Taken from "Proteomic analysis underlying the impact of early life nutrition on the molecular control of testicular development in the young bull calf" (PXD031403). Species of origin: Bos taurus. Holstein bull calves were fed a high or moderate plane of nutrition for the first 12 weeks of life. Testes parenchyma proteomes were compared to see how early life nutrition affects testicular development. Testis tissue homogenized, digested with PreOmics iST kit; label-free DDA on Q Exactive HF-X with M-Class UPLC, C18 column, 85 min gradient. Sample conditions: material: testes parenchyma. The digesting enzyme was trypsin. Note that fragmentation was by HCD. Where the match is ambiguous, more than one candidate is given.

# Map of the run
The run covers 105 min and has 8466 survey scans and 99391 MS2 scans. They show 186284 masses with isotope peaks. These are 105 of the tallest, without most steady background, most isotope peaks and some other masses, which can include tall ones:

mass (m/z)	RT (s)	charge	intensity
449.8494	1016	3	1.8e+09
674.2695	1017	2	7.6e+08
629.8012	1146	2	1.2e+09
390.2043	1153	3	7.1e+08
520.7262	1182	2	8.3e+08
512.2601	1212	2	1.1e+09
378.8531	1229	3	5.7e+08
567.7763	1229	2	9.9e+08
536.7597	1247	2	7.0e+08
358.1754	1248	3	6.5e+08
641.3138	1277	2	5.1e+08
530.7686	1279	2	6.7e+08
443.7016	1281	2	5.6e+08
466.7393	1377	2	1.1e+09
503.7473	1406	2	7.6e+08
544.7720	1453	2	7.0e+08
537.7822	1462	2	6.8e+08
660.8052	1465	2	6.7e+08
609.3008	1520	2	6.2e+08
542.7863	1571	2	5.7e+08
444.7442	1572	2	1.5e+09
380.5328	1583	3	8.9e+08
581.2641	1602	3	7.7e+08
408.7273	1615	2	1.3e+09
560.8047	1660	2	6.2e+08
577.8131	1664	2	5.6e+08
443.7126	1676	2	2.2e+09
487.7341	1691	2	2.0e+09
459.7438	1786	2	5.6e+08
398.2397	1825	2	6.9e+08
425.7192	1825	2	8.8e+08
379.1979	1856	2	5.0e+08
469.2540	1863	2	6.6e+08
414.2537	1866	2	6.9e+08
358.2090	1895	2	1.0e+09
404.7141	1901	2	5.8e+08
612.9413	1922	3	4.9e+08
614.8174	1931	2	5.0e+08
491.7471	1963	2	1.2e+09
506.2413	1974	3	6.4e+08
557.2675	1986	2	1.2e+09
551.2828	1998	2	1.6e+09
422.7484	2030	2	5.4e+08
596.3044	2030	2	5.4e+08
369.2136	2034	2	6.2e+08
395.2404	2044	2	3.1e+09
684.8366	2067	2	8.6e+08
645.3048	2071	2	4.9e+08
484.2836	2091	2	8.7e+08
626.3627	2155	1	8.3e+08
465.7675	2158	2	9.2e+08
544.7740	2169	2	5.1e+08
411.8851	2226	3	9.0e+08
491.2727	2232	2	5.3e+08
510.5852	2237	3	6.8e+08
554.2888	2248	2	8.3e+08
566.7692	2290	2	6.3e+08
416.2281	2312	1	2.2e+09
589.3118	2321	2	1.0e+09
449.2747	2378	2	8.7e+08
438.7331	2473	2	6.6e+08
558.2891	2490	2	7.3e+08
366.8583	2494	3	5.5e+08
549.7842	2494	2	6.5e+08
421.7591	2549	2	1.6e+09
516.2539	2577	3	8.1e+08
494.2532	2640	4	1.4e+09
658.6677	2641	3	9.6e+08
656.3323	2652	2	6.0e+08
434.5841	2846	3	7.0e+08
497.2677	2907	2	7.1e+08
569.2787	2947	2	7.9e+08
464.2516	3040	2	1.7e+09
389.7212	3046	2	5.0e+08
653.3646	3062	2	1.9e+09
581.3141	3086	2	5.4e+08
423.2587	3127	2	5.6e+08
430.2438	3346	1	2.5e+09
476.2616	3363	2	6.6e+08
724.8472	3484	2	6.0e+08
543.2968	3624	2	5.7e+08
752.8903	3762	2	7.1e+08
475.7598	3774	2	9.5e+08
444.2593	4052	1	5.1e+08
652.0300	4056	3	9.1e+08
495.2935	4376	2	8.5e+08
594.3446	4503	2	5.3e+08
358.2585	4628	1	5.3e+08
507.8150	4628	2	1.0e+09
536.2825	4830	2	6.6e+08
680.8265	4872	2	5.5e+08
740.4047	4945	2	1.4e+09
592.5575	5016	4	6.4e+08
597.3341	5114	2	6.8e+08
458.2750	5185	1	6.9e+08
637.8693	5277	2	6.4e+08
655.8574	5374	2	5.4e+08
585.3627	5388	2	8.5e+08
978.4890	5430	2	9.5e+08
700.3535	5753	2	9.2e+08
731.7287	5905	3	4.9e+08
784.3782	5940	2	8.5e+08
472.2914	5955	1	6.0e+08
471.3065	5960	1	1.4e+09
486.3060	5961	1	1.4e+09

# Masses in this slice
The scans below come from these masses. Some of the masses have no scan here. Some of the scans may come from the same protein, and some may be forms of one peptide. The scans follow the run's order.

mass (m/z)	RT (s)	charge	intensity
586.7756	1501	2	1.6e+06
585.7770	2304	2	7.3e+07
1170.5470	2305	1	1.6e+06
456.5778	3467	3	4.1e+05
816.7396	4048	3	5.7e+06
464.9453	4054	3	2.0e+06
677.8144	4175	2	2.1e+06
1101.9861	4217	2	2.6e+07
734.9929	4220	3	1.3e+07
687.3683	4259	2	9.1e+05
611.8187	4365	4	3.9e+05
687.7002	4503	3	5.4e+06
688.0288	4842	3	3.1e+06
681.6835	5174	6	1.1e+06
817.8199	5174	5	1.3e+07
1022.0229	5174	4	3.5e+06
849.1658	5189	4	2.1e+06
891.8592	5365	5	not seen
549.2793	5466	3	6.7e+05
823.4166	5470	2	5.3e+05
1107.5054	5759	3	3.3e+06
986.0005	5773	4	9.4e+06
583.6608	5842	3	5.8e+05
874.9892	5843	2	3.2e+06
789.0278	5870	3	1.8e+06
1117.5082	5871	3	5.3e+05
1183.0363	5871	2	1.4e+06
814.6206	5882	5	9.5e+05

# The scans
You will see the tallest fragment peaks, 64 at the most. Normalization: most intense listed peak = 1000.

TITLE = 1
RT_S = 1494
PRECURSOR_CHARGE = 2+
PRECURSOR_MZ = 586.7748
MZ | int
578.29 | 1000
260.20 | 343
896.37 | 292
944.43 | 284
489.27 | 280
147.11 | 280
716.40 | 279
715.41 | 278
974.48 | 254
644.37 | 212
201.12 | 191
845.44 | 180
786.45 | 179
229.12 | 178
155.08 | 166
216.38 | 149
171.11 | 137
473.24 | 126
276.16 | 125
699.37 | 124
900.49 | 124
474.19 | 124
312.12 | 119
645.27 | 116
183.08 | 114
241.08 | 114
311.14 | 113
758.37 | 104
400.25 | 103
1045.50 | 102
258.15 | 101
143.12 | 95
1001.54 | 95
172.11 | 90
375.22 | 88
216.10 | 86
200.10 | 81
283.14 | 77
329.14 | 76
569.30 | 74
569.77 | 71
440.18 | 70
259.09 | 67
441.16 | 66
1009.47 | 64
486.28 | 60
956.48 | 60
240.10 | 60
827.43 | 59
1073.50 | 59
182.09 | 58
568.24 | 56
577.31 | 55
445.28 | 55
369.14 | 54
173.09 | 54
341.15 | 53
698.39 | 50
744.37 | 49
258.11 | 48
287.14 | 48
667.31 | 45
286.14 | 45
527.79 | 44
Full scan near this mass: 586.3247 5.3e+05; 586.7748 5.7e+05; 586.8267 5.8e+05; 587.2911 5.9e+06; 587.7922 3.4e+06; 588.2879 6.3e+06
Fragment ions:
  944.43 y10
  147.11 y1
  201.12 a2
  229.12 b2
  473.24 y5
  758.37 y8
  258.15 a3
  286.14 b3
Peptide candidates: {"VEGELGDGPDGK": "99%"}
From: P antigen family, member 4 (Prostate associated) (PAGE4, A2VDY9)
Likely also present: VATNAAAQNAIK (2+), giving b2 171.11, y2 260.20, y6 644.37, y7 715.41, y8 786.45, y9 900.49, y10 1001.54

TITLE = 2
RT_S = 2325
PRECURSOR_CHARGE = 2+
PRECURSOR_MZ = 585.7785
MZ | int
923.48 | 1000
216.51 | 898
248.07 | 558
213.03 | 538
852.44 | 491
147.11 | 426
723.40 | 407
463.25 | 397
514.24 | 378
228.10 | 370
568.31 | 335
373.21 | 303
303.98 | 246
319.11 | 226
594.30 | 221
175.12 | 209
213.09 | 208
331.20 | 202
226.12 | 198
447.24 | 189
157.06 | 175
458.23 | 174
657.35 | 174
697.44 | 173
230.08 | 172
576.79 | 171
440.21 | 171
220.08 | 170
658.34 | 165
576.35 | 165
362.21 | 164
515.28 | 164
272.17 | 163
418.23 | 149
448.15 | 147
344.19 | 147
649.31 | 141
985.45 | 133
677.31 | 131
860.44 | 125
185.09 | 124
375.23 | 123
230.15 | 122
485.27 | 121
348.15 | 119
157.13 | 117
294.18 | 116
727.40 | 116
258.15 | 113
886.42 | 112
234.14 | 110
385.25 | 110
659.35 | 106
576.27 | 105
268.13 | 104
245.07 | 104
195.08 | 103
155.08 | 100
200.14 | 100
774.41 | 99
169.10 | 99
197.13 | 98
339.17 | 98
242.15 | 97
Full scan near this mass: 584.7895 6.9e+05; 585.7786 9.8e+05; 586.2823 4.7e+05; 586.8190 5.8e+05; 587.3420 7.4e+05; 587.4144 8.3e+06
Fragment ions:
  923.48 y8
  248.07 b2
  852.44 y7
  147.11 y1
  723.40 y6
  463.25 y4
  319.11 b3
  220.08 a2
  576.35 y5
  362.21 y3
  448.15 b4
  344.19 y3-H2O
  348.15 int. AEF
  234.14 y2
Peptide candidates: {"SC[Carbamidomethyl]AEFLTQSK": "99%"}
From: ATP synthase peripheral stalk subunit d, mitochondrial (ATP5PD, P13620)

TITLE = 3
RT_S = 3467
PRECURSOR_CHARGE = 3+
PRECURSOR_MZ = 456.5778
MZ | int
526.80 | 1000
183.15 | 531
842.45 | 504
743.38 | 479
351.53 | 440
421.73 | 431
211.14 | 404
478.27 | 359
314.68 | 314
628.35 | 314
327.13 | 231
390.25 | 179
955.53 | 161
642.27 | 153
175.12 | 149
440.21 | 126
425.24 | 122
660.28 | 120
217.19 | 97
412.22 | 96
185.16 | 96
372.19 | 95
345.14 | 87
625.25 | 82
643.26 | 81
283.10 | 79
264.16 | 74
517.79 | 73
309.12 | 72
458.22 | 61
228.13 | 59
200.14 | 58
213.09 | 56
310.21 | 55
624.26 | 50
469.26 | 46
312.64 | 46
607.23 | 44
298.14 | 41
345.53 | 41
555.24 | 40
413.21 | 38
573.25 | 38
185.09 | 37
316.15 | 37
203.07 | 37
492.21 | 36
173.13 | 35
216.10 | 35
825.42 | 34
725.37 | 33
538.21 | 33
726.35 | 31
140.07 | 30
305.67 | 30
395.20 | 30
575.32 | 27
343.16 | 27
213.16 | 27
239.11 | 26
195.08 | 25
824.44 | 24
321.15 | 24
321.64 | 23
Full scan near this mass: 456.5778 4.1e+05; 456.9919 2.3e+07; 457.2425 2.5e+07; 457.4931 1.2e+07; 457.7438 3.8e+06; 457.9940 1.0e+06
Fragment ions:
  526.80 y9 2+
  183.15 int. LP-CO
  842.45 y7
  743.38 y6
  351.53 y9 3+
  421.73 y7 2+
  211.14 int. LP
  478.27 y8 2+
  314.68 y5 2+
  628.35 y5
  390.25 y3
  955.53 y8
  175.12 y1
  425.24 int. PLVD
  185.16 int. LV-CO
  372.19 y6 2+
  264.16 y4 2+
  517.79 y9-H2O 2+
  310.21 int. PLV
  469.26 y8-H2O 2+
  298.14 b3-H2O
  413.21 y7-NH3 2+
  316.15 b3
  203.07 b2
  825.42 y7-NH3
  725.37 y6-H2O
  726.35 y6-NH3
  305.67 y5-H2O 2+
  395.20 b4-H2O
  213.16 int. LV
  239.11 int. TH
  824.44 y7-H2O
Peptide candidates: {"DSLPLVDTHSKR": "90%"}
From: Vimentin (VIM, P48616)

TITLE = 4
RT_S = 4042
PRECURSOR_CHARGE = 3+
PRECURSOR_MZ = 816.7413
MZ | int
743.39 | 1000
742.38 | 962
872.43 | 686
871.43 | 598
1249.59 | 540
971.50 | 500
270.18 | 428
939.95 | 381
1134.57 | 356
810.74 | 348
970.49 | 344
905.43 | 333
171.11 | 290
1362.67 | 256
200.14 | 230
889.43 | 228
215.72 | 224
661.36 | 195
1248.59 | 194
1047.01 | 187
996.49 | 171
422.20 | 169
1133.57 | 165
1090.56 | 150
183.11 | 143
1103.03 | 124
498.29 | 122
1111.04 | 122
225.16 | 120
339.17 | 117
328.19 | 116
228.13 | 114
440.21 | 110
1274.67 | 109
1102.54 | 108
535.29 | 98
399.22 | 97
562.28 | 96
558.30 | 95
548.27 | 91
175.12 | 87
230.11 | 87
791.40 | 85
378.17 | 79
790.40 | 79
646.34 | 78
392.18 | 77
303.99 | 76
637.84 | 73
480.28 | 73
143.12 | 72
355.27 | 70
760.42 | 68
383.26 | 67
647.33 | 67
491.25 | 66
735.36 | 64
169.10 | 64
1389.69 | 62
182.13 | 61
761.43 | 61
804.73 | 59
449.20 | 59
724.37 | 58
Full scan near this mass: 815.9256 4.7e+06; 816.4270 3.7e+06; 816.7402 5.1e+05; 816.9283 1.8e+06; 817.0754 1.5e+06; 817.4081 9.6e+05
Fragment ions:
  939.95 y16 2+
  810.74 precursor-H2O 3+
  905.43 y8
  200.14 a2
  889.43 y15 2+
  1047.01 y18 2+
  996.49 y17 2+
  1090.56 y9
  1111.04 y19 2+
  339.17 b3-NH3
  228.13 b2
  440.21 b4-NH3
  1274.67 y11
  1102.54 y19-NH3 2+
  399.22 int. VDAL
  175.12 y1
  637.84 y11 2+
  1389.69 y12
Peptide candidates: {"QVQTLTC[Carbamidomethyl]EVDALK[Carbamidomethyl]GTNESLER": "70%"}
From: Vimentin (VIM, P48616), if the peptide is right

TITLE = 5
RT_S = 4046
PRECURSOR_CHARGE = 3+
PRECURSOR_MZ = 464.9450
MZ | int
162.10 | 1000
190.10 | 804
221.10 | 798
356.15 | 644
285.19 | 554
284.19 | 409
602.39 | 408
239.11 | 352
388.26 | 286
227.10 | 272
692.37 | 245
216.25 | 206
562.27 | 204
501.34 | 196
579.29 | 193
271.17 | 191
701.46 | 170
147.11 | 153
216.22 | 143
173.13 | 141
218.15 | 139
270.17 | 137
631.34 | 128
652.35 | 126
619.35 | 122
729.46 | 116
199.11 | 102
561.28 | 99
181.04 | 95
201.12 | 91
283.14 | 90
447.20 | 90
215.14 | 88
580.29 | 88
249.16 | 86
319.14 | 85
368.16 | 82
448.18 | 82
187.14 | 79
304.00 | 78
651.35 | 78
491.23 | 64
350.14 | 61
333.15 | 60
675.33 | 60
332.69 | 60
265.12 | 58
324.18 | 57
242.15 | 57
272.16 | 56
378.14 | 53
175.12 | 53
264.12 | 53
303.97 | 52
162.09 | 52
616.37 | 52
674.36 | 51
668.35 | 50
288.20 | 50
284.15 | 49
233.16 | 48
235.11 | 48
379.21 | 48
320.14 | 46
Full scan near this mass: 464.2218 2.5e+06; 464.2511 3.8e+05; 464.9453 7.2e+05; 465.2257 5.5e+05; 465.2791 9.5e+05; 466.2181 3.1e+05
Fragment ions:
  602.39 y6
  388.26 y4
  692.37 b6
  562.27 b5-NH3
  501.34 y5
  579.29 b5
  701.46 y7
  147.11 y1
  218.15 y2
  561.28 b5-H2O
  201.12 y2-NH3
  491.23 b4-NH3
  242.15 b2
  272.16 int. TLG
  674.36 b6-H2O
  379.21 b3
Peptide candidates: {"QLHEAIVTLGLAK": "99%"}
From: Leucine-rich PPR motif-containing protein, mitochondrial (LRPPRC, A0AAA9SR44)

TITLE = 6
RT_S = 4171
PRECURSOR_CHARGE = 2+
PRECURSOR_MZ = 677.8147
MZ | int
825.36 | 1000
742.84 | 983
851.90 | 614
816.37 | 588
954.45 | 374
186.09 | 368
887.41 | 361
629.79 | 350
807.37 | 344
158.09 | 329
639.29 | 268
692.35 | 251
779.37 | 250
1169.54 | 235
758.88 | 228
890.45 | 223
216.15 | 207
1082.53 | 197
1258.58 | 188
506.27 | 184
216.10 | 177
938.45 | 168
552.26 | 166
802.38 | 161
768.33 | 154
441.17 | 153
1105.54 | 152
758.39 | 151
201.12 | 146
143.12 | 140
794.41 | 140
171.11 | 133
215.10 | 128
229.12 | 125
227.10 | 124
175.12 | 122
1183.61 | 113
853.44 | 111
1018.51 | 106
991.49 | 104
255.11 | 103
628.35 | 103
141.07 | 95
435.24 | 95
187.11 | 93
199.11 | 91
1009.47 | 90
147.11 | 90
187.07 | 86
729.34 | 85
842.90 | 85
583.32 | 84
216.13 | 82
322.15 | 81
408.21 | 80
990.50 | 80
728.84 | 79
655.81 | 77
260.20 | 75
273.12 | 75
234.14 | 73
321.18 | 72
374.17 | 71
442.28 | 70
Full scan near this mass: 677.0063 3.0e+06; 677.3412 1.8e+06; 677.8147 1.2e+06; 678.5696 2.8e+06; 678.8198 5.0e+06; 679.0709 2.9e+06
Fragment ions:
  954.45 y7
  186.09 b2
  807.37 y6
  158.09 a2
  692.35 y5
  1169.54 y9
  890.45 y7-CH4SO
  506.27 y4
  1105.54 y9-CH4SO
  175.12 y1
  1018.51 y8-CH4SO
  255.11 b3-H2O
  628.35 y5-CH4SO
  435.24 y3
  322.15 y2
  273.12 b3
  442.28 y4-CH4SO
Peptide candidates: {"NASQFDWALM[Oxidation]R": "99%"}
From: Leucine-rich PPR motif-containing protein, mitochondrial (LRPPRC, A0AAA9SR44)
Likely also present: SSHEFDGRTGLAPEFAALGESGSSSSK (4+), giving y1 147.11, y2 234.14, y3 321.18, y4 408.21, b4 441.17, y6 552.26, y7 639.29, y8 768.33, y9 825.36, y10 938.45, y11 1009.47, b12 1258.58

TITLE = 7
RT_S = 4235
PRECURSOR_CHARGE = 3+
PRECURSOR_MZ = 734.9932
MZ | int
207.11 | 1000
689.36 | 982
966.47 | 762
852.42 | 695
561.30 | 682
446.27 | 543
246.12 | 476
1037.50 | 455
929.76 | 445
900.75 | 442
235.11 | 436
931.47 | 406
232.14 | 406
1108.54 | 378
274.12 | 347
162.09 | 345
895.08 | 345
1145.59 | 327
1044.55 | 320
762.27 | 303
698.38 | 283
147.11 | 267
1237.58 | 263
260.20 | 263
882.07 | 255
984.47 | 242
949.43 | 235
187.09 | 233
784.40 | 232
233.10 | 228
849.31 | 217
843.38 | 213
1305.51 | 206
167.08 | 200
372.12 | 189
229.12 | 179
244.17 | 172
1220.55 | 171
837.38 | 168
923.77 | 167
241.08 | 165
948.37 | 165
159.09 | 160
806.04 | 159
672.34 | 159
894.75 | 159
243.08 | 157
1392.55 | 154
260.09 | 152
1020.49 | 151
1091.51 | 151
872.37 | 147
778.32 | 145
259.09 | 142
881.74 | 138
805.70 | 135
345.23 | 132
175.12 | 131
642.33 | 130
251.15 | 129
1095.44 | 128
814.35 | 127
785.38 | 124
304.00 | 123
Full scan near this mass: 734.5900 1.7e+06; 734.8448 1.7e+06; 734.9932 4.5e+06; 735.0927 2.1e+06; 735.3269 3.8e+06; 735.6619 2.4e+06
Fragment ions:
  207.11 int. FS-CO
  689.36 y6
  966.47 y8
  852.42 y7
  561.30 y5
  446.27 y4
  1037.50 y9
  235.11 int. FS
  232.14 y2
  1108.54 y10
  762.27 b6-H2O
  1237.58 y11
  949.43 y8-NH3
  233.10 a2
  849.31 b7-H2O
  372.12 b3-H2O
  229.12 int. VE
  1220.55 y11-NH3
  241.08 int. EE-H2O
  672.34 y6-NH3
  243.08 b2-H2O
  1020.49 y9-NH3
  1091.51 y10-NH3
  259.09 int. EE
  345.23 y3
  175.12 y1
  1095.44 b9
Peptide candidates: {"EMEENFSVEAANYQDTIGR": "99%"}
From: Vimentin (VIM, P48616)

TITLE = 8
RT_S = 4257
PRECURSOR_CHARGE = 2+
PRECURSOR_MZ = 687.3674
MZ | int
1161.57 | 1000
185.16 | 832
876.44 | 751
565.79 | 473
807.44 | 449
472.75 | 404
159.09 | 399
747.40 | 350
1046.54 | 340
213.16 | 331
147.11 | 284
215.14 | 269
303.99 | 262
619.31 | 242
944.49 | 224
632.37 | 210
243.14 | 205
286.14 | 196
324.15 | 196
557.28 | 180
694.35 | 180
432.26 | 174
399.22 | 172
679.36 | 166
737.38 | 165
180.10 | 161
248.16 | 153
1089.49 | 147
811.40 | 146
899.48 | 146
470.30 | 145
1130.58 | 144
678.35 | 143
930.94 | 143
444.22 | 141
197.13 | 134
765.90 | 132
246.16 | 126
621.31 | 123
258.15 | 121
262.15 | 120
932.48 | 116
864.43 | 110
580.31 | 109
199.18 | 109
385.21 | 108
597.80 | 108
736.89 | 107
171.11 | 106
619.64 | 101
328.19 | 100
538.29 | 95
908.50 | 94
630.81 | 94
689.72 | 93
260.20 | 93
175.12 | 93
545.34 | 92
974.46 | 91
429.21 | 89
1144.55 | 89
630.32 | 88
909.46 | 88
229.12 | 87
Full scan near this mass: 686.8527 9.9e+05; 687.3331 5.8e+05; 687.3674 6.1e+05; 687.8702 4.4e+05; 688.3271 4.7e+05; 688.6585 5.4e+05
Fragment ions:
  1161.57 y11
  185.16 a2
  876.44 y8
  747.40 y7
  1046.54 y10
  213.16 b2
  632.37 y6
  286.14 int. N[Deamidated]GL
  432.26 y4
  678.35 precursor-H2O 2+
  258.15 int. SIG
  262.15 y2
  385.21 b4
  328.19 b3
  175.12 y1
  545.34 y5
  1144.55 y11-NH3
Peptide candidates: {"LVN[Deamidated]GLEDSIGLSR": "99%"}
From: Leucine-rich PPR motif-containing protein, mitochondrial (LRPPRC, A0AAA9SR44)

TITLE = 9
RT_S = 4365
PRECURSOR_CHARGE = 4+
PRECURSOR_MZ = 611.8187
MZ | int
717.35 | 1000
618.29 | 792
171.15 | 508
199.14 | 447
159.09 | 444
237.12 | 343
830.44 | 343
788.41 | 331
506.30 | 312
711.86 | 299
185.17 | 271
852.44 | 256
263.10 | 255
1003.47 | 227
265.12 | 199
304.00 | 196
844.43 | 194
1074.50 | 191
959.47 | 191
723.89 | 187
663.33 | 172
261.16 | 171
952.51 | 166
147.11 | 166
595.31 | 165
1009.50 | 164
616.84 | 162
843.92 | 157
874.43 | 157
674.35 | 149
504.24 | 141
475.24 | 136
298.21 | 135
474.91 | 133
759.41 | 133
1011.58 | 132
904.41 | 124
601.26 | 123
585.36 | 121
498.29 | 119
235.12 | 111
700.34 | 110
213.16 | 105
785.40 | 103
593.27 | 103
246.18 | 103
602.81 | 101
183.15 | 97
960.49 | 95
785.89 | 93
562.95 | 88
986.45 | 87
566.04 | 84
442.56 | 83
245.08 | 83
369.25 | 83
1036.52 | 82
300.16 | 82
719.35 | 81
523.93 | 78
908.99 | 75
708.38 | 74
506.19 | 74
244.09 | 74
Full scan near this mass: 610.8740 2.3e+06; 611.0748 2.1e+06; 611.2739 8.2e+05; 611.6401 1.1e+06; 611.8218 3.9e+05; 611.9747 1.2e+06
Fragment ions:
  159.09 Imm-W
  788.41 y13 2+
  852.44 y14 2+
  844.43 y14-NH3 2+ iso1
  723.89 y12 2+
  952.51 y16 2+
  147.11 y1
  616.84 y10 2+
  843.92 y14-NH3 2+
  674.35 y11 2+
  585.36 y5
  246.18 y2
  908.99 y15 2+
Peptide candidates: {"WSGPLSLQEVDERPQHPLQ[Deamidated]VK": "90%"}
From: Phosphatidylethanolamine-binding protein 1 (PEBP1, P13696)

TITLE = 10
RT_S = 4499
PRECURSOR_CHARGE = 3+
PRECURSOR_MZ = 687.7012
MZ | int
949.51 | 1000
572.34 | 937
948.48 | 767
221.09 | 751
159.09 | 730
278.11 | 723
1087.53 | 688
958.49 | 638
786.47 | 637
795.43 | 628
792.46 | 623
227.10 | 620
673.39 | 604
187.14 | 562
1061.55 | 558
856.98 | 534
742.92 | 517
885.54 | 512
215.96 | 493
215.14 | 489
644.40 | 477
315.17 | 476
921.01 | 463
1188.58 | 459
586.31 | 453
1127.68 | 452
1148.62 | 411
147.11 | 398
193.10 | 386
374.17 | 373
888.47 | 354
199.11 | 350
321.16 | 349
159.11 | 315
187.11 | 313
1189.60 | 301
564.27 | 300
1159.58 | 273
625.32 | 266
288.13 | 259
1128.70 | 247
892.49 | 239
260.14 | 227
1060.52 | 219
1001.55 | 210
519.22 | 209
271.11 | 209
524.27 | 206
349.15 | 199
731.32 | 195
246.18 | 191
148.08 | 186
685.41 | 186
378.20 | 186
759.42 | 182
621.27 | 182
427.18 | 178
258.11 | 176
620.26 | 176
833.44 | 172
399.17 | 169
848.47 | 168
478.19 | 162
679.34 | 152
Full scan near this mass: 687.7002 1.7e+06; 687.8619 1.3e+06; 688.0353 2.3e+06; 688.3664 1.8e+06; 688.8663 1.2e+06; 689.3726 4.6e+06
Fragment ions:
  949.51 y18 2+
  572.34 y5
  221.09 b2
  278.11 b3
  786.47 y7
  792.46 y14 2+
  673.39 y6
  856.98 y15 2+
  742.92 y13 2+
  885.54 y8
  921.01 y17 2+
  1127.68 y10
  147.11 y1
  193.10 a2
  321.16 a4
  892.49 y16 2+
  349.15 b4
  246.18 y2
  685.41 y12 2+
  258.11 int. GAE
  848.47 y15-NH3 2+
  478.19 b5
Peptide candidates: {"YGGAEVDELGK[Carbamidomethyl]VLTPTQVK": "75%"}
From: Phosphatidylethanolamine-binding protein 1 (PEBP1, P13696), if the peptide is right

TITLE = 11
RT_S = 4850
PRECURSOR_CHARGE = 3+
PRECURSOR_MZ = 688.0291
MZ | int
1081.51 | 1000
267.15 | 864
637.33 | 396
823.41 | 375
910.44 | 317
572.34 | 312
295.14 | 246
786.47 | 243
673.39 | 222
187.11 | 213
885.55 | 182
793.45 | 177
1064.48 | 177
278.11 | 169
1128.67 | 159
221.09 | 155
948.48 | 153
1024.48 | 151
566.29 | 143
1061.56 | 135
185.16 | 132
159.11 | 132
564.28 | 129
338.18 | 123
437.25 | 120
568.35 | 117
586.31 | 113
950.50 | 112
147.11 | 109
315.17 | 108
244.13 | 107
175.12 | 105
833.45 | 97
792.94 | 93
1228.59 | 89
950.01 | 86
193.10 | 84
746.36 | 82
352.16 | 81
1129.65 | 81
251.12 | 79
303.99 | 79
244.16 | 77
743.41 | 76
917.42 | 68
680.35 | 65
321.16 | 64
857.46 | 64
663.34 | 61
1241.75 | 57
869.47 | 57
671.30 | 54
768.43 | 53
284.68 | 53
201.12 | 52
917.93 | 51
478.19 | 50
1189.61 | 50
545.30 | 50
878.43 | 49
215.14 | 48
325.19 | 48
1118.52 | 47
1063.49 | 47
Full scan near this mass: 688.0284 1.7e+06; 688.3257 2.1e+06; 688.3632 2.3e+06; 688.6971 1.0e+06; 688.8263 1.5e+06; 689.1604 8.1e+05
Fragment ions:
  572.34 y5
  786.47 y7
  673.39 y6
  278.11 b3
  1128.67 y10
  221.09 b2
  950.50 y18 2+ iso1
  147.11 y1
  792.94 y14 2+
  950.01 y18 2+
  193.10 a2
  743.41 y13 2+
  857.46 y15 2+
  1241.75 y11
  478.19 b5
Peptide candidates: {"YGGAEVDELGK[Carboxymethyl]VLTPTQVK": "75%"}
From: Phosphatidylethanolamine-binding protein 1 (PEBP1, P13696), if the peptide is right

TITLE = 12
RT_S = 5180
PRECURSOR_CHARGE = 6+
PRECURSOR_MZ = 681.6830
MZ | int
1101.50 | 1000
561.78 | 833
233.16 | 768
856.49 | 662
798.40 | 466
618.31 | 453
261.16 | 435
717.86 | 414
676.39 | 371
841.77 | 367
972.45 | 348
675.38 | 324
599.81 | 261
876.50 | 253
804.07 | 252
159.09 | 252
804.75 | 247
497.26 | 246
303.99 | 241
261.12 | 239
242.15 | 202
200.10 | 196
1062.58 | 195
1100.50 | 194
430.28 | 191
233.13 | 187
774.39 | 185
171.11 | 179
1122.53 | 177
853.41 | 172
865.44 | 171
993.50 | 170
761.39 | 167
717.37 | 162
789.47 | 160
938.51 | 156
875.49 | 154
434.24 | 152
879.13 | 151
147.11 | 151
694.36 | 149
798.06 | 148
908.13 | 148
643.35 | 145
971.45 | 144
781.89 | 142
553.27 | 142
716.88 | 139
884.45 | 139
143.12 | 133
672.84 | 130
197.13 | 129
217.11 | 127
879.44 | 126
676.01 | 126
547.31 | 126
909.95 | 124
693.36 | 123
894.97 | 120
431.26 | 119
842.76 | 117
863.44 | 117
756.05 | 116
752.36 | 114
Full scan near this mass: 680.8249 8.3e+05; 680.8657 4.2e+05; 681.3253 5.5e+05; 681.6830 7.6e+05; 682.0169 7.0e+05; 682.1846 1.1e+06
Fragment ions:
  561.78 b9 2+
  856.49 y8
  618.31 b10 2+
  717.86 b12 2+
  841.77 y22 3+
  972.45 b24 3+
  804.07 y21 3+
  497.26 b8 2+
  430.28 y4
  774.39 y14 2+
  1122.53 b9
  865.44 b7
  993.50 b8
  761.39 y20 3+
  908.13 y24 3+
  643.35 y12 2+
  781.89 b13 2+
  553.27 b9-NH3 2+
  716.88 y13 2+
  884.45 y23 3+
  894.97 y16 2+
  752.36 b6
Peptide candidates: {"KLHDEEIQELQAQIQEQHVQIDM[Oxidation]DVSKPDLTAALR": "98%"}
From: Vimentin (VIM, P48616)

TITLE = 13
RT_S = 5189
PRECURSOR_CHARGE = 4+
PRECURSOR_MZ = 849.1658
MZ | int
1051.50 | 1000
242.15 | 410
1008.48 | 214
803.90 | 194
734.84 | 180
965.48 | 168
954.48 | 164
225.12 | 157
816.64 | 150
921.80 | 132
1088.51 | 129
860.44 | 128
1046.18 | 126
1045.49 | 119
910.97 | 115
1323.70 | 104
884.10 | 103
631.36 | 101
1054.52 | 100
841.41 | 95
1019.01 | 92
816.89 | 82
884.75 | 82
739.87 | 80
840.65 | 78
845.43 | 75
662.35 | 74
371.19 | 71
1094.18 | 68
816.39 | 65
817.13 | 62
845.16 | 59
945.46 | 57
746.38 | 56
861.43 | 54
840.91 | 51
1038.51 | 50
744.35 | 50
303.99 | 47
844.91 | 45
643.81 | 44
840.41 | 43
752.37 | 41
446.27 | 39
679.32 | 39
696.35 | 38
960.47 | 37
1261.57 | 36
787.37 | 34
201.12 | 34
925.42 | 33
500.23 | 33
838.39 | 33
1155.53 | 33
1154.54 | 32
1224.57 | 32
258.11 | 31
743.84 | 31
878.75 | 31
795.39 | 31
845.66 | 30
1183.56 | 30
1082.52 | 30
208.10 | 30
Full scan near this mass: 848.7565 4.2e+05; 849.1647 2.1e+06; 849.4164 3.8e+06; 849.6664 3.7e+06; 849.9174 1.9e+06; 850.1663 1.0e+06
Fragment ions:
  1051.50 y27 3+
  242.15 b2
  1008.48 y26 3+
  803.90 y14 2+
  734.84 b12-H2O 2+
  965.48 y25 3+
  954.48 y17 2+
  225.12 b2-NH3
  921.80 y24 3+
  860.44 y15 2+
  910.97 y16 2+
  884.10 y23 3+
  631.36 y6
  1054.52 y19 2+
  841.41 y22 3+
  1019.01 y18 2+
  739.87 y13 2+
  371.19 b3
  1094.18 y28 3+
  845.16 precursor-NH3 4+ iso1
  746.38 y7
  744.35 b6
  844.91 precursor-NH3 4+
  643.81 b10 2+
  446.27 y4
  679.32 b11 2+
  696.35 y12 2+
  960.47 y9
  787.37 b13 2+
  201.12 int. SL
  500.23 b4
  258.11 int. QE
  743.84 b12 2+
  795.39 y14-NH3 2+
  1183.56 y21 2+
Peptide candidates: {"LQEEMLQREEAESTLQSFRQDVDNASLAR": "99%"}
From: Vimentin (VIM, P48616)

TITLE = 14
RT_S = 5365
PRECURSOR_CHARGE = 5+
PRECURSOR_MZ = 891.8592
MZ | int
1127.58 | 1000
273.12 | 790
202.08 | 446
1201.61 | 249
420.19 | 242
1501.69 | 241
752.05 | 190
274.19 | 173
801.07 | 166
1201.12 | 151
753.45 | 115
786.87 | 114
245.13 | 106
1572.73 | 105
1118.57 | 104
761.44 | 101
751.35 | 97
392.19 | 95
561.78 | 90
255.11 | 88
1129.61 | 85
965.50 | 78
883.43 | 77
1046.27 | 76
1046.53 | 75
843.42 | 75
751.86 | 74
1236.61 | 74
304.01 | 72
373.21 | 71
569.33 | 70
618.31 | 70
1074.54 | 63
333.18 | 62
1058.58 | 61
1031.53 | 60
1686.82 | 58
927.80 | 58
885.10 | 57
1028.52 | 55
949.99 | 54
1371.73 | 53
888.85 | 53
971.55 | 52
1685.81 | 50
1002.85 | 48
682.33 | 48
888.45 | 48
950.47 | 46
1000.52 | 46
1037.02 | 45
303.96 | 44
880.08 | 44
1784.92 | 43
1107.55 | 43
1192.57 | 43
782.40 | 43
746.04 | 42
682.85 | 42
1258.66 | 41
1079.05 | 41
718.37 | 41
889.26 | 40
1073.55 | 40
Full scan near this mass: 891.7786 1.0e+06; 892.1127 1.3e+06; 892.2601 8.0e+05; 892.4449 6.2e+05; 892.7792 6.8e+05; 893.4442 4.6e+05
Against scan 12, this peptide measures about 370.21 Da heavier. The peaks in common include scan 12's b9 2+ and b10 2+. Moved by the same mass, divided by the ion's charge: scan 12's y24 3+ to 1031.53 (y27 3+ here).
Fragment ions:
  274.19 y2
  561.78 b9 2+
  1129.61 y20 2+
  618.31 b10 2+
  1031.53 y27 3+
  885.10 b22 3+
  682.33 b11 2+
  888.45 precursor-NH3 5+
  950.47 y17-H2O 2+
  1784.92 y16-H2O
Peptide candidates: {"KLHDEEIQELQAQIQEQHVQIDM[Oxidation]DVSKPDLTAALRDVR": "60%"}
From: Vimentin (VIM, P48616), if the peptide is right

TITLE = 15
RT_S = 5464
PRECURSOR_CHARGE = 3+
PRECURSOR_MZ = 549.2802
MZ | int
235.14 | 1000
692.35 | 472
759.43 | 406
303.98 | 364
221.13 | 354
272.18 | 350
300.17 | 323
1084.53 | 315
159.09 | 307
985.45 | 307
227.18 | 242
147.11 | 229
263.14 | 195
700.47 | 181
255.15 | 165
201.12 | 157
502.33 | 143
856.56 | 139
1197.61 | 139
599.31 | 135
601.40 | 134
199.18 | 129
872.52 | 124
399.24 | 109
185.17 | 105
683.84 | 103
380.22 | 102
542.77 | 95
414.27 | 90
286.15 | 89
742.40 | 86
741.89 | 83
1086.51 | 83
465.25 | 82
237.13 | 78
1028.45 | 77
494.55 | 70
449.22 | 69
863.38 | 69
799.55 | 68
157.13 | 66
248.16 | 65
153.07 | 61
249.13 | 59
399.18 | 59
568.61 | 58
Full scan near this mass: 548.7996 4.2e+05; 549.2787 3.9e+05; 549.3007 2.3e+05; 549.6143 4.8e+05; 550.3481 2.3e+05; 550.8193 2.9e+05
Fragment ions:
  235.14 a2
  692.35 y11 2+
  272.18 int. WL-CO
  300.17 int. WL
  1084.53 y9
  159.09 Imm-W
  985.45 y8
  147.11 y1
  263.14 b2
  1197.61 y10
  599.31 y10 2+
  399.24 int. VWL
  683.84 y11-NH3 2+
  542.77 y9 2+
  414.27 y4
  286.15 int. VW
  742.40 y12 2+ iso1
  741.89 y12 2+
  1086.51 b8-NH3
  449.22 b3
Peptide candidates: {"YVWLVYEQEGPLK, carrying a sodium ion in place of a proton (+21.982 Da) at an undetermined site": "90%"}
From: Phosphatidylethanolamine-binding protein 1 (PEBP1, P13696)

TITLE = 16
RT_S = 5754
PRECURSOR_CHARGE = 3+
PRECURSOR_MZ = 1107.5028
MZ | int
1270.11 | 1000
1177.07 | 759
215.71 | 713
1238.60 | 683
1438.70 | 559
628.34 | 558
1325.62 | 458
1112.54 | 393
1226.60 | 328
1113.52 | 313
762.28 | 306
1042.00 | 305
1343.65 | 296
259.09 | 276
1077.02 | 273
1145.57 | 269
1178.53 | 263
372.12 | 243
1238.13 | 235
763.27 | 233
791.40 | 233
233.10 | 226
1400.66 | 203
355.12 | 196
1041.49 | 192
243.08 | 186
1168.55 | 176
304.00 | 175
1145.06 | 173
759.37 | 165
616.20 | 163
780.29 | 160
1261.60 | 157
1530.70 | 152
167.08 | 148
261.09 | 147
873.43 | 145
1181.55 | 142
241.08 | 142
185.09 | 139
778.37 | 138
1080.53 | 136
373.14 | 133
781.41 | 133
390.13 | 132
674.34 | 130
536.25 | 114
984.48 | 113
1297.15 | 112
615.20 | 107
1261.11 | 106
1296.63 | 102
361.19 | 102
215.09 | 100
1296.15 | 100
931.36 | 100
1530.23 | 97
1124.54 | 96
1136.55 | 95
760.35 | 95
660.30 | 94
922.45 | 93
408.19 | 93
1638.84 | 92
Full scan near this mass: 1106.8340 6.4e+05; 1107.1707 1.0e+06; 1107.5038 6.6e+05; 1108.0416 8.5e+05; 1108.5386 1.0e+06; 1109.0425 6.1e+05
Fragment ions:
  1270.11 y22 2+
  1177.07 y20 2+
  1112.54 y19 2+
  1226.60 y21 2+
  762.28 b6-H2O
  1042.00 y17 2+ iso1
  1343.65 y23 2+
  259.09 int. EE
  1077.02 y18 2+
  1145.57 y20-CH4SO 2+ iso1
  372.12 b3-H2O
  763.27 b6-NH3
  233.10 a2
  1400.66 y24 2+
  355.12 int. EEN-H2O
  1041.49 y17 2+
  243.08 b2-H2O
  1168.55 y20-NH3 2+
  1145.06 y20-CH4SO 2+
  616.20 b5-NH3
  780.29 b6
  1261.60 y22-NH3 2+
  261.09 b2
  241.08 int. EE-H2O
  778.37 y6
  373.14 int. EEN
  781.41 y13 2+
  390.13 b3
  674.34 y11 2+
  536.25 y4
  984.48 y16 2+
  615.20 b5-H2O
  1261.11 y22-H2O 2+
  408.19 y3
Peptide candidates: {"EMEENFSVEAANYQDTIGRLQDEIQNM[Oxidation]K with an M+2 precursor": "99%"}
From: Vimentin (VIM, P48616)

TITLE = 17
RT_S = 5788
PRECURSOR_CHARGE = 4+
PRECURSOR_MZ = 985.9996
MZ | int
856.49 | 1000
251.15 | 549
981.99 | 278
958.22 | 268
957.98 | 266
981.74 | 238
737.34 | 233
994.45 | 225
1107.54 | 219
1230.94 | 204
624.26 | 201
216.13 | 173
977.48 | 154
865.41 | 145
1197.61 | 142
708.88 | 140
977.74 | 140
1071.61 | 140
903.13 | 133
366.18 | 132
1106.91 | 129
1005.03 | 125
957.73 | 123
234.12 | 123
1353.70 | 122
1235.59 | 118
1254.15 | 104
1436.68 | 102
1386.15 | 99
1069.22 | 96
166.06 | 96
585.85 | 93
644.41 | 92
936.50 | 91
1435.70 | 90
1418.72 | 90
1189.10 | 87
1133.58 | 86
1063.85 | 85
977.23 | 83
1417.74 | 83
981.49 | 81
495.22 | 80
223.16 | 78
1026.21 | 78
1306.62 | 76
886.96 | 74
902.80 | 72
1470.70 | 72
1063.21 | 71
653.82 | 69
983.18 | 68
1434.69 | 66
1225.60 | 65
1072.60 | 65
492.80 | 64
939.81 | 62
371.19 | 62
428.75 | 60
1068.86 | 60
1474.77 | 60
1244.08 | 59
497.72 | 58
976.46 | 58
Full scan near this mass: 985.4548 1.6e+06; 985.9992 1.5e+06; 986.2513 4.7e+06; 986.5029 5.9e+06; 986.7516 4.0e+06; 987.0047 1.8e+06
Fragment ions:
  856.49 y8
  251.15 b2
  981.99 precursor-NH3 4+ iso1
  957.98 b16-H2O 2+
  981.74 precursor-NH3 4+
  737.34 b6
  994.45 b8
  1107.54 b9
  1230.94 y32 3+
  624.26 b5
  216.13 int. SK
  865.41 b7
  1197.61 y21 2+
  708.88 y13 2+
  1071.61 y10
  903.13 y24 3+ iso1
  366.18 b3
  1005.03 y18 2+
  957.73 y33 4+
  1353.70 y24 2+
  1235.59 b10
  1254.15 y22 2+
  1386.15 b23 2+
  585.85 y11 2+
  644.41 y6
  936.50 y17 2+
  1435.70 b24 2+
  1189.10 y21-NH3 2+
  1133.58 y20 2+
  1417.74 y25 2+
  981.49 precursor-H2O 4+
  495.22 b4
  223.16 a2
  1026.21 y27 3+
  1306.62 b11
  886.96 y16 2+
  902.80 y24 3+
  1470.70 b25-NH3 2+
  653.82 b11 2+
  983.18 y26 3+
  1434.69 b12
  492.80 y9 2+
  371.19 int. EIQ
  428.75 y8 2+
  497.72 b8 2+
Peptide candidates: {"LHDEEIQELQAQIQEQHVQIDMDVSKPDLTAALR": "99%"}
From: Vimentin (VIM, P48616)

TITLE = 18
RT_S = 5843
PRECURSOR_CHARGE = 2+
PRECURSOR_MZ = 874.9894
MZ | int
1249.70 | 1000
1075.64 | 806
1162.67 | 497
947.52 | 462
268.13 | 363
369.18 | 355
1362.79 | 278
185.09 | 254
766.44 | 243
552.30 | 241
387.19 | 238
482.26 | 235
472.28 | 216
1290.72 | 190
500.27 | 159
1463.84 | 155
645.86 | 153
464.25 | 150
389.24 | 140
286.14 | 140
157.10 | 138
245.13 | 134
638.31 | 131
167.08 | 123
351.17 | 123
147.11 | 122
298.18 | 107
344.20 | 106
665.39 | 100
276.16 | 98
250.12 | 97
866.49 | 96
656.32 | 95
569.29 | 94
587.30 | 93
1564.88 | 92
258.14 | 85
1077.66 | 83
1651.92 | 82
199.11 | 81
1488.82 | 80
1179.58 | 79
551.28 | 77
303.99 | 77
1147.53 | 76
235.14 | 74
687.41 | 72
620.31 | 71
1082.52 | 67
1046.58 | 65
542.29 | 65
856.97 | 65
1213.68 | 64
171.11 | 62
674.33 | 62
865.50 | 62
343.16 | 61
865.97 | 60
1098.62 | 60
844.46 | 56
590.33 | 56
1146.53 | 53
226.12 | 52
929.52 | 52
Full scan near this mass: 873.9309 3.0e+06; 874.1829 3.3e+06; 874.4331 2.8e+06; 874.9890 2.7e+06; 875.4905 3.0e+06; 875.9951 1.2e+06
Fragment ions:
  1249.70 y11
  1075.64 y9
  1162.67 y10
  268.13 b3-H2O
  369.18 b4-H2O
  1362.79 y12
  185.09 b2
  766.44 y6
  552.30 y4
  387.19 b4
  482.26 b5-H2O
  472.28 a5
  500.27 b5
  1463.84 y13
  389.24 y3
  286.14 b3
  157.10 a2
  167.08 b2-H2O
  147.11 y1
  298.18 int. SPL
  665.39 y5
  276.16 y2
  656.32 b7-H2O
  569.29 b6-H2O
  587.30 b6
  1564.88 y14
  258.14 a3
  1651.92 y15
  687.41 int. PLVTLY
  674.33 b7
  865.50 y7
  865.97 precursor-H2O 2+
Peptide candidates: {"PSTTLSSPLVTLYLEK": "99%"}
From: Leucine-rich PPR motif-containing protein, mitochondrial (LRPPRC, A0AAA9SR44)

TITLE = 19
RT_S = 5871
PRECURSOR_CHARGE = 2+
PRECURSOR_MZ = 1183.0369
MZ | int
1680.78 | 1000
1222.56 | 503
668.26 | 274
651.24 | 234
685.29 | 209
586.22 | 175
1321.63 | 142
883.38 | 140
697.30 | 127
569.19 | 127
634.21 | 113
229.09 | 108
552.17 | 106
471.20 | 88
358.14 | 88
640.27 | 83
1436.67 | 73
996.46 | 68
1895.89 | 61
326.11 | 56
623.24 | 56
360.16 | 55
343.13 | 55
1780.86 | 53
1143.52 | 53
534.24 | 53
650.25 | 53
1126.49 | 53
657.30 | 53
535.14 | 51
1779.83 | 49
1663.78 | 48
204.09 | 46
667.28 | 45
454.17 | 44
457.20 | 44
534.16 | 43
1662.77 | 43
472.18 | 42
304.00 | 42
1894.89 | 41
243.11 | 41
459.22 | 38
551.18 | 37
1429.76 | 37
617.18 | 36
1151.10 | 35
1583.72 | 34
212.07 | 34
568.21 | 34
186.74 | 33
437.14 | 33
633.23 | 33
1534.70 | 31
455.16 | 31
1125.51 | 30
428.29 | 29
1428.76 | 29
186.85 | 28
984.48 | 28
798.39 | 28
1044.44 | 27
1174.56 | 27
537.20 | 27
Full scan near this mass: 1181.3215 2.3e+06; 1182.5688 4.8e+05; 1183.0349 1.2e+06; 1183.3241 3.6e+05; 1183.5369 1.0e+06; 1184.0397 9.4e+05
Fragment ions:
  1680.78 y13
  1222.56 y9
  668.26 b6-NH3
  685.29 b6
  586.22 b5
  1321.63 y10
  883.38 y6
  697.30 y5
  569.19 b5-NH3
  229.09 b2
  471.20 b4
  358.14 int. NQD
  1436.67 y11
  996.46 y7
  1895.89 y15 iso1
  326.11 b3-NH3
  360.16 int. PFD
  1143.52 b10
  534.24 y4
  1126.49 b10-NH3
  657.30 a6
  1779.83 y14
  1663.78 y13-H2O iso1
  667.28 b6-H2O
  454.17 b4-NH3
  457.20 int. NQDV
  1662.77 y13-H2O
  472.18 int. NNQD
  1894.89 y15
  243.11 int. NQ
  459.22 int. DVPF
  1583.72 y12
  212.07 b2-NH3
  568.21 b5-H2O
  1125.51 y8
  1044.44 b9
Peptide candidates: {"NNNQDVPFDVPELWYEEEK": "99%"}
From: Leucine-rich PPR motif-containing protein, mitochondrial (LRPPRC, A0AAA9SR44)

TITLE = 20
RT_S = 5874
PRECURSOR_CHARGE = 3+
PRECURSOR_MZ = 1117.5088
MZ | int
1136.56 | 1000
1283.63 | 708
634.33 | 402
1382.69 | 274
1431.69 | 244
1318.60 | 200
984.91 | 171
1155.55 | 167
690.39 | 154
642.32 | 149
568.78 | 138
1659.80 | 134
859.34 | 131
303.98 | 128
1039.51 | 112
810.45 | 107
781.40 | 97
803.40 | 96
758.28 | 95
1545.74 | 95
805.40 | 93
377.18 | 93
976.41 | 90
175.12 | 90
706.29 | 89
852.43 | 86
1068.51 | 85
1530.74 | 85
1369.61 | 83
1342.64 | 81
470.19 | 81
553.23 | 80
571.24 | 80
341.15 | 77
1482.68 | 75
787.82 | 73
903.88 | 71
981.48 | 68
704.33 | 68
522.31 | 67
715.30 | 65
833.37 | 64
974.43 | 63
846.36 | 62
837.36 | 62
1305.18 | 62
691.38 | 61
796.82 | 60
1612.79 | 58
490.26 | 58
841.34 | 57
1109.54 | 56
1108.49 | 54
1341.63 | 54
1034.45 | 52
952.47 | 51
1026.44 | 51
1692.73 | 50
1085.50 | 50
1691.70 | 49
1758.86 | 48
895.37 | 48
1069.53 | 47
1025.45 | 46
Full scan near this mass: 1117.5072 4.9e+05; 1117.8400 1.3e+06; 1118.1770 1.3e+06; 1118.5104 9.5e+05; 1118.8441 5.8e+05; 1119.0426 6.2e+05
Fragment ions:
  1136.56 y10
  1283.63 y11
  1382.69 y12
  984.91 b17 2+
  690.39 y6
  642.32 y11 2+
  568.78 y10 2+
  1659.80 y14
  859.34 b8
  1039.51 y9
  758.28 b7
  1545.74 y13
  805.40 y7
  377.18 int. YVN
  976.41 b17-NH3 2+
  175.12 y1
  706.29 b13-H2O 2+
  470.19 int. PDQE
  571.24 int. PDQET
  341.15 int. PDQ
  787.82 b14-H2O 2+
  715.30 b13 2+
  846.36 b15 2+
  837.36 b15-H2O 2+
  796.82 b14 2+
  490.26 y4
  841.34 b8-H2O
  1034.45 b18 2+
  952.47 y8
  1691.70 b15
  1758.86 y15
  1025.45 b18-H2O 2+
Peptide candidates: {"GMHEM[Oxidation]GVTPDQETYVNYVFPSFDSIESVR": "60%", "GM[Oxidation]HEMGVTPDQETYVNYVFPSFDSIESVR": "40%"}
From: Leucine-rich PPR motif-containing protein, mitochondrial (LRPPRC, A0AAA9SR44)

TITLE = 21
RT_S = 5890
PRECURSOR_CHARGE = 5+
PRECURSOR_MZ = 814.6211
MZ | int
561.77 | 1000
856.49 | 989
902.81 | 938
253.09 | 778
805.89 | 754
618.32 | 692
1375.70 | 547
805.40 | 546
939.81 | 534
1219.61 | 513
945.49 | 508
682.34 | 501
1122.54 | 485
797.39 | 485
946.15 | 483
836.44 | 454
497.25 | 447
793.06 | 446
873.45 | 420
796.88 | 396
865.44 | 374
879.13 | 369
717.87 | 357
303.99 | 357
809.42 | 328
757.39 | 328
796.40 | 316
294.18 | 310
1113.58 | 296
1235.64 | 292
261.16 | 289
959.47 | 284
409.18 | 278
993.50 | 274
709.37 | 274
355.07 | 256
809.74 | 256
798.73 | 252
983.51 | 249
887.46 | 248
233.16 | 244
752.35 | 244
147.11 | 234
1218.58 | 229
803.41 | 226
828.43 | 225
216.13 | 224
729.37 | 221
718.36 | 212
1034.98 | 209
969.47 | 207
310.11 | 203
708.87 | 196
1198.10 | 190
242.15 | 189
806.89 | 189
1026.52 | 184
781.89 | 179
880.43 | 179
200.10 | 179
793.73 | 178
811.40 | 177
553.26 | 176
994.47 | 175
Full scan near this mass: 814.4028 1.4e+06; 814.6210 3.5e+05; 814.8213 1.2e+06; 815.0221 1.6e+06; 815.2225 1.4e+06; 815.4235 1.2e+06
Relative to scan 12, the neutral mass is about 15.99 Da lighter. Shared peaks include that scan's b8, b8 2+, b9, b9 2+, b10 2+, b12 2+, b13 2+ and y8. Moved by the same mass, divided by the ion's charge: that scan's y13 2+ to 708.87, y21 3+ to 798.73, y22 3+ to 836.44, y23 3+ to 879.13, y24 3+ to 902.81.
Fragment ions:
  561.77 b9 2+
  856.49 y8
  902.81 y24 3+
  253.09 int. HD
  618.32 b10 2+
  945.49 y25 3+
  682.34 b11 2+
  1122.54 b9
  836.44 y22 3+
  497.25 b8 2+
  865.44 b7
  879.13 y23 3+
  717.87 b12 2+
  757.39 y14-H2O 2+
  1235.64 b10
  993.50 b8
  709.37 y13 2+ iso1
  798.73 y21 3+
  752.35 b6
  1218.58 b10-NH3
  216.13 int. SK
  708.87 y13 2+
  242.15 int. IQ
  781.89 b13 2+
  200.10 int. QA
  553.26 b9-NH3 2+
Peptide candidates: {"KLHDEEIQELQAQIQEQHVQIDMDVSKPDLTAALR": "90%"}
From: Vimentin (VIM, P48616)

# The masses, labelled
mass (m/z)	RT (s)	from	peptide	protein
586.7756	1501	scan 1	VEGELGDGPDGK	PAGE4
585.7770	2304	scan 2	SC[Carbamidomethyl]AEFLTQSK	ATP5PD
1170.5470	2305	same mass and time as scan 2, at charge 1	SC[Carbamidomethyl]AEFLTQSK	ATP5PD
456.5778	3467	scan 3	DSLPLVDTHSKR	VIM
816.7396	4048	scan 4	QVQTLTC[Carbamidomethyl]EVDALK[Carbamidomethyl]GTNESLER (uncertain)	VIM, if the peptide is right
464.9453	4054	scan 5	QLHEAIVTLGLAK	LRPPRC
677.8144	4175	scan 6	NASQFDWALM[Oxidation]R	LRPPRC
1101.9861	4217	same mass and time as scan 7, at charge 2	EMEENFSVEAANYQDTIGR	VIM
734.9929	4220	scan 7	EMEENFSVEAANYQDTIGR	VIM
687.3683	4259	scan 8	LVN[Deamidated]GLEDSIGLSR	LRPPRC
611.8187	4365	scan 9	WSGPLSLQEVDERPQHPLQ[Deamidated]VK	PEBP1
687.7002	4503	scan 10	YGGAEVDELGK[Carbamidomethyl]VLTPTQVK (uncertain)	PEBP1, if the peptide is right
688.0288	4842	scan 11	YGGAEVDELGK[Carboxymethyl]VLTPTQVK (uncertain)	PEBP1, if the peptide is right
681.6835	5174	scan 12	KLHDEEIQELQAQIQEQHVQIDM[Oxidation]DVSKPDLTAALR	VIM
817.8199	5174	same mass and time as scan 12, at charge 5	KLHDEEIQELQAQIQEQHVQIDM[Oxidation]DVSKPDLTAALR	VIM
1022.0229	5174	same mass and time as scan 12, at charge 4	KLHDEEIQELQAQIQEQHVQIDM[Oxidation]DVSKPDLTAALR	VIM
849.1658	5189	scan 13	LQEEMLQREEAESTLQSFRQDVDNASLAR	VIM
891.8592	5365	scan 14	KLHDEEIQELQAQIQEQHVQIDM[Oxidation]DVSKPDLTAALRDVR (uncertain)	VIM, if the peptide is right
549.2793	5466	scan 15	YVWLVYEQEGPLK plus a sodium ion in place of a proton (+21.982 Da), site not determined	PEBP1
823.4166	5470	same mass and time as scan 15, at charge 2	YVWLVYEQEGPLK with a sodium ion in place of a proton (+21.982 Da) (unlocalised)	PEBP1
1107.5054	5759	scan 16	EMEENFSVEAANYQDTIGRLQDEIQNM[Oxidation]K with an M+2 precursor	VIM
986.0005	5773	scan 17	LHDEEIQELQAQIQEQHVQIDMDVSKPDLTAALR	VIM
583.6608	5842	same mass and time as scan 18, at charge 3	PSTTLSSPLVTLYLEK	LRPPRC
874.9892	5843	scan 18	PSTTLSSPLVTLYLEK	LRPPRC
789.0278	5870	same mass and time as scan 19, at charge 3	NNNQDVPFDVPELWYEEEK	LRPPRC
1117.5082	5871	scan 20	GMHEM[Oxidation]GVTPDQETYVNYVFPSFDSIESVR (site uncertain)	LRPPRC
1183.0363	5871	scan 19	NNNQDVPFDVPELWYEEEK	LRPPRC
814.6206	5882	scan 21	KLHDEEIQELQAQIQEQHVQIDMDVSKPDLTAALR	VIM

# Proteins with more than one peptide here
- Scans 3, 7, 12, 13, 16, 17 and 21: 6 peptides of Vimentin (VIM, P48616). These scans cover residues 189-217, 236-270, 346-373 and 429-440 of its 466 residues. Scans 4 and 14 may belong here too.
- Scans 5, 6, 8, 18, 19 and 20: 6 peptides of Leucine-rich PPR motif-containing protein, mitochondrial (LRPPRC, A0AAA9SR44). These scans cover residues 80-90, 465-493, 818-846, 1013-1031 and 1174-1186 of its 1404 residues.
- Scans 9 and 15: 2 peptides of Phosphatidylethanolamine-binding protein 1 (PEBP1, P13696). These scans cover residues 8-28 and 120-132 of its 187 residues. Scans 10 and 11 may belong here too.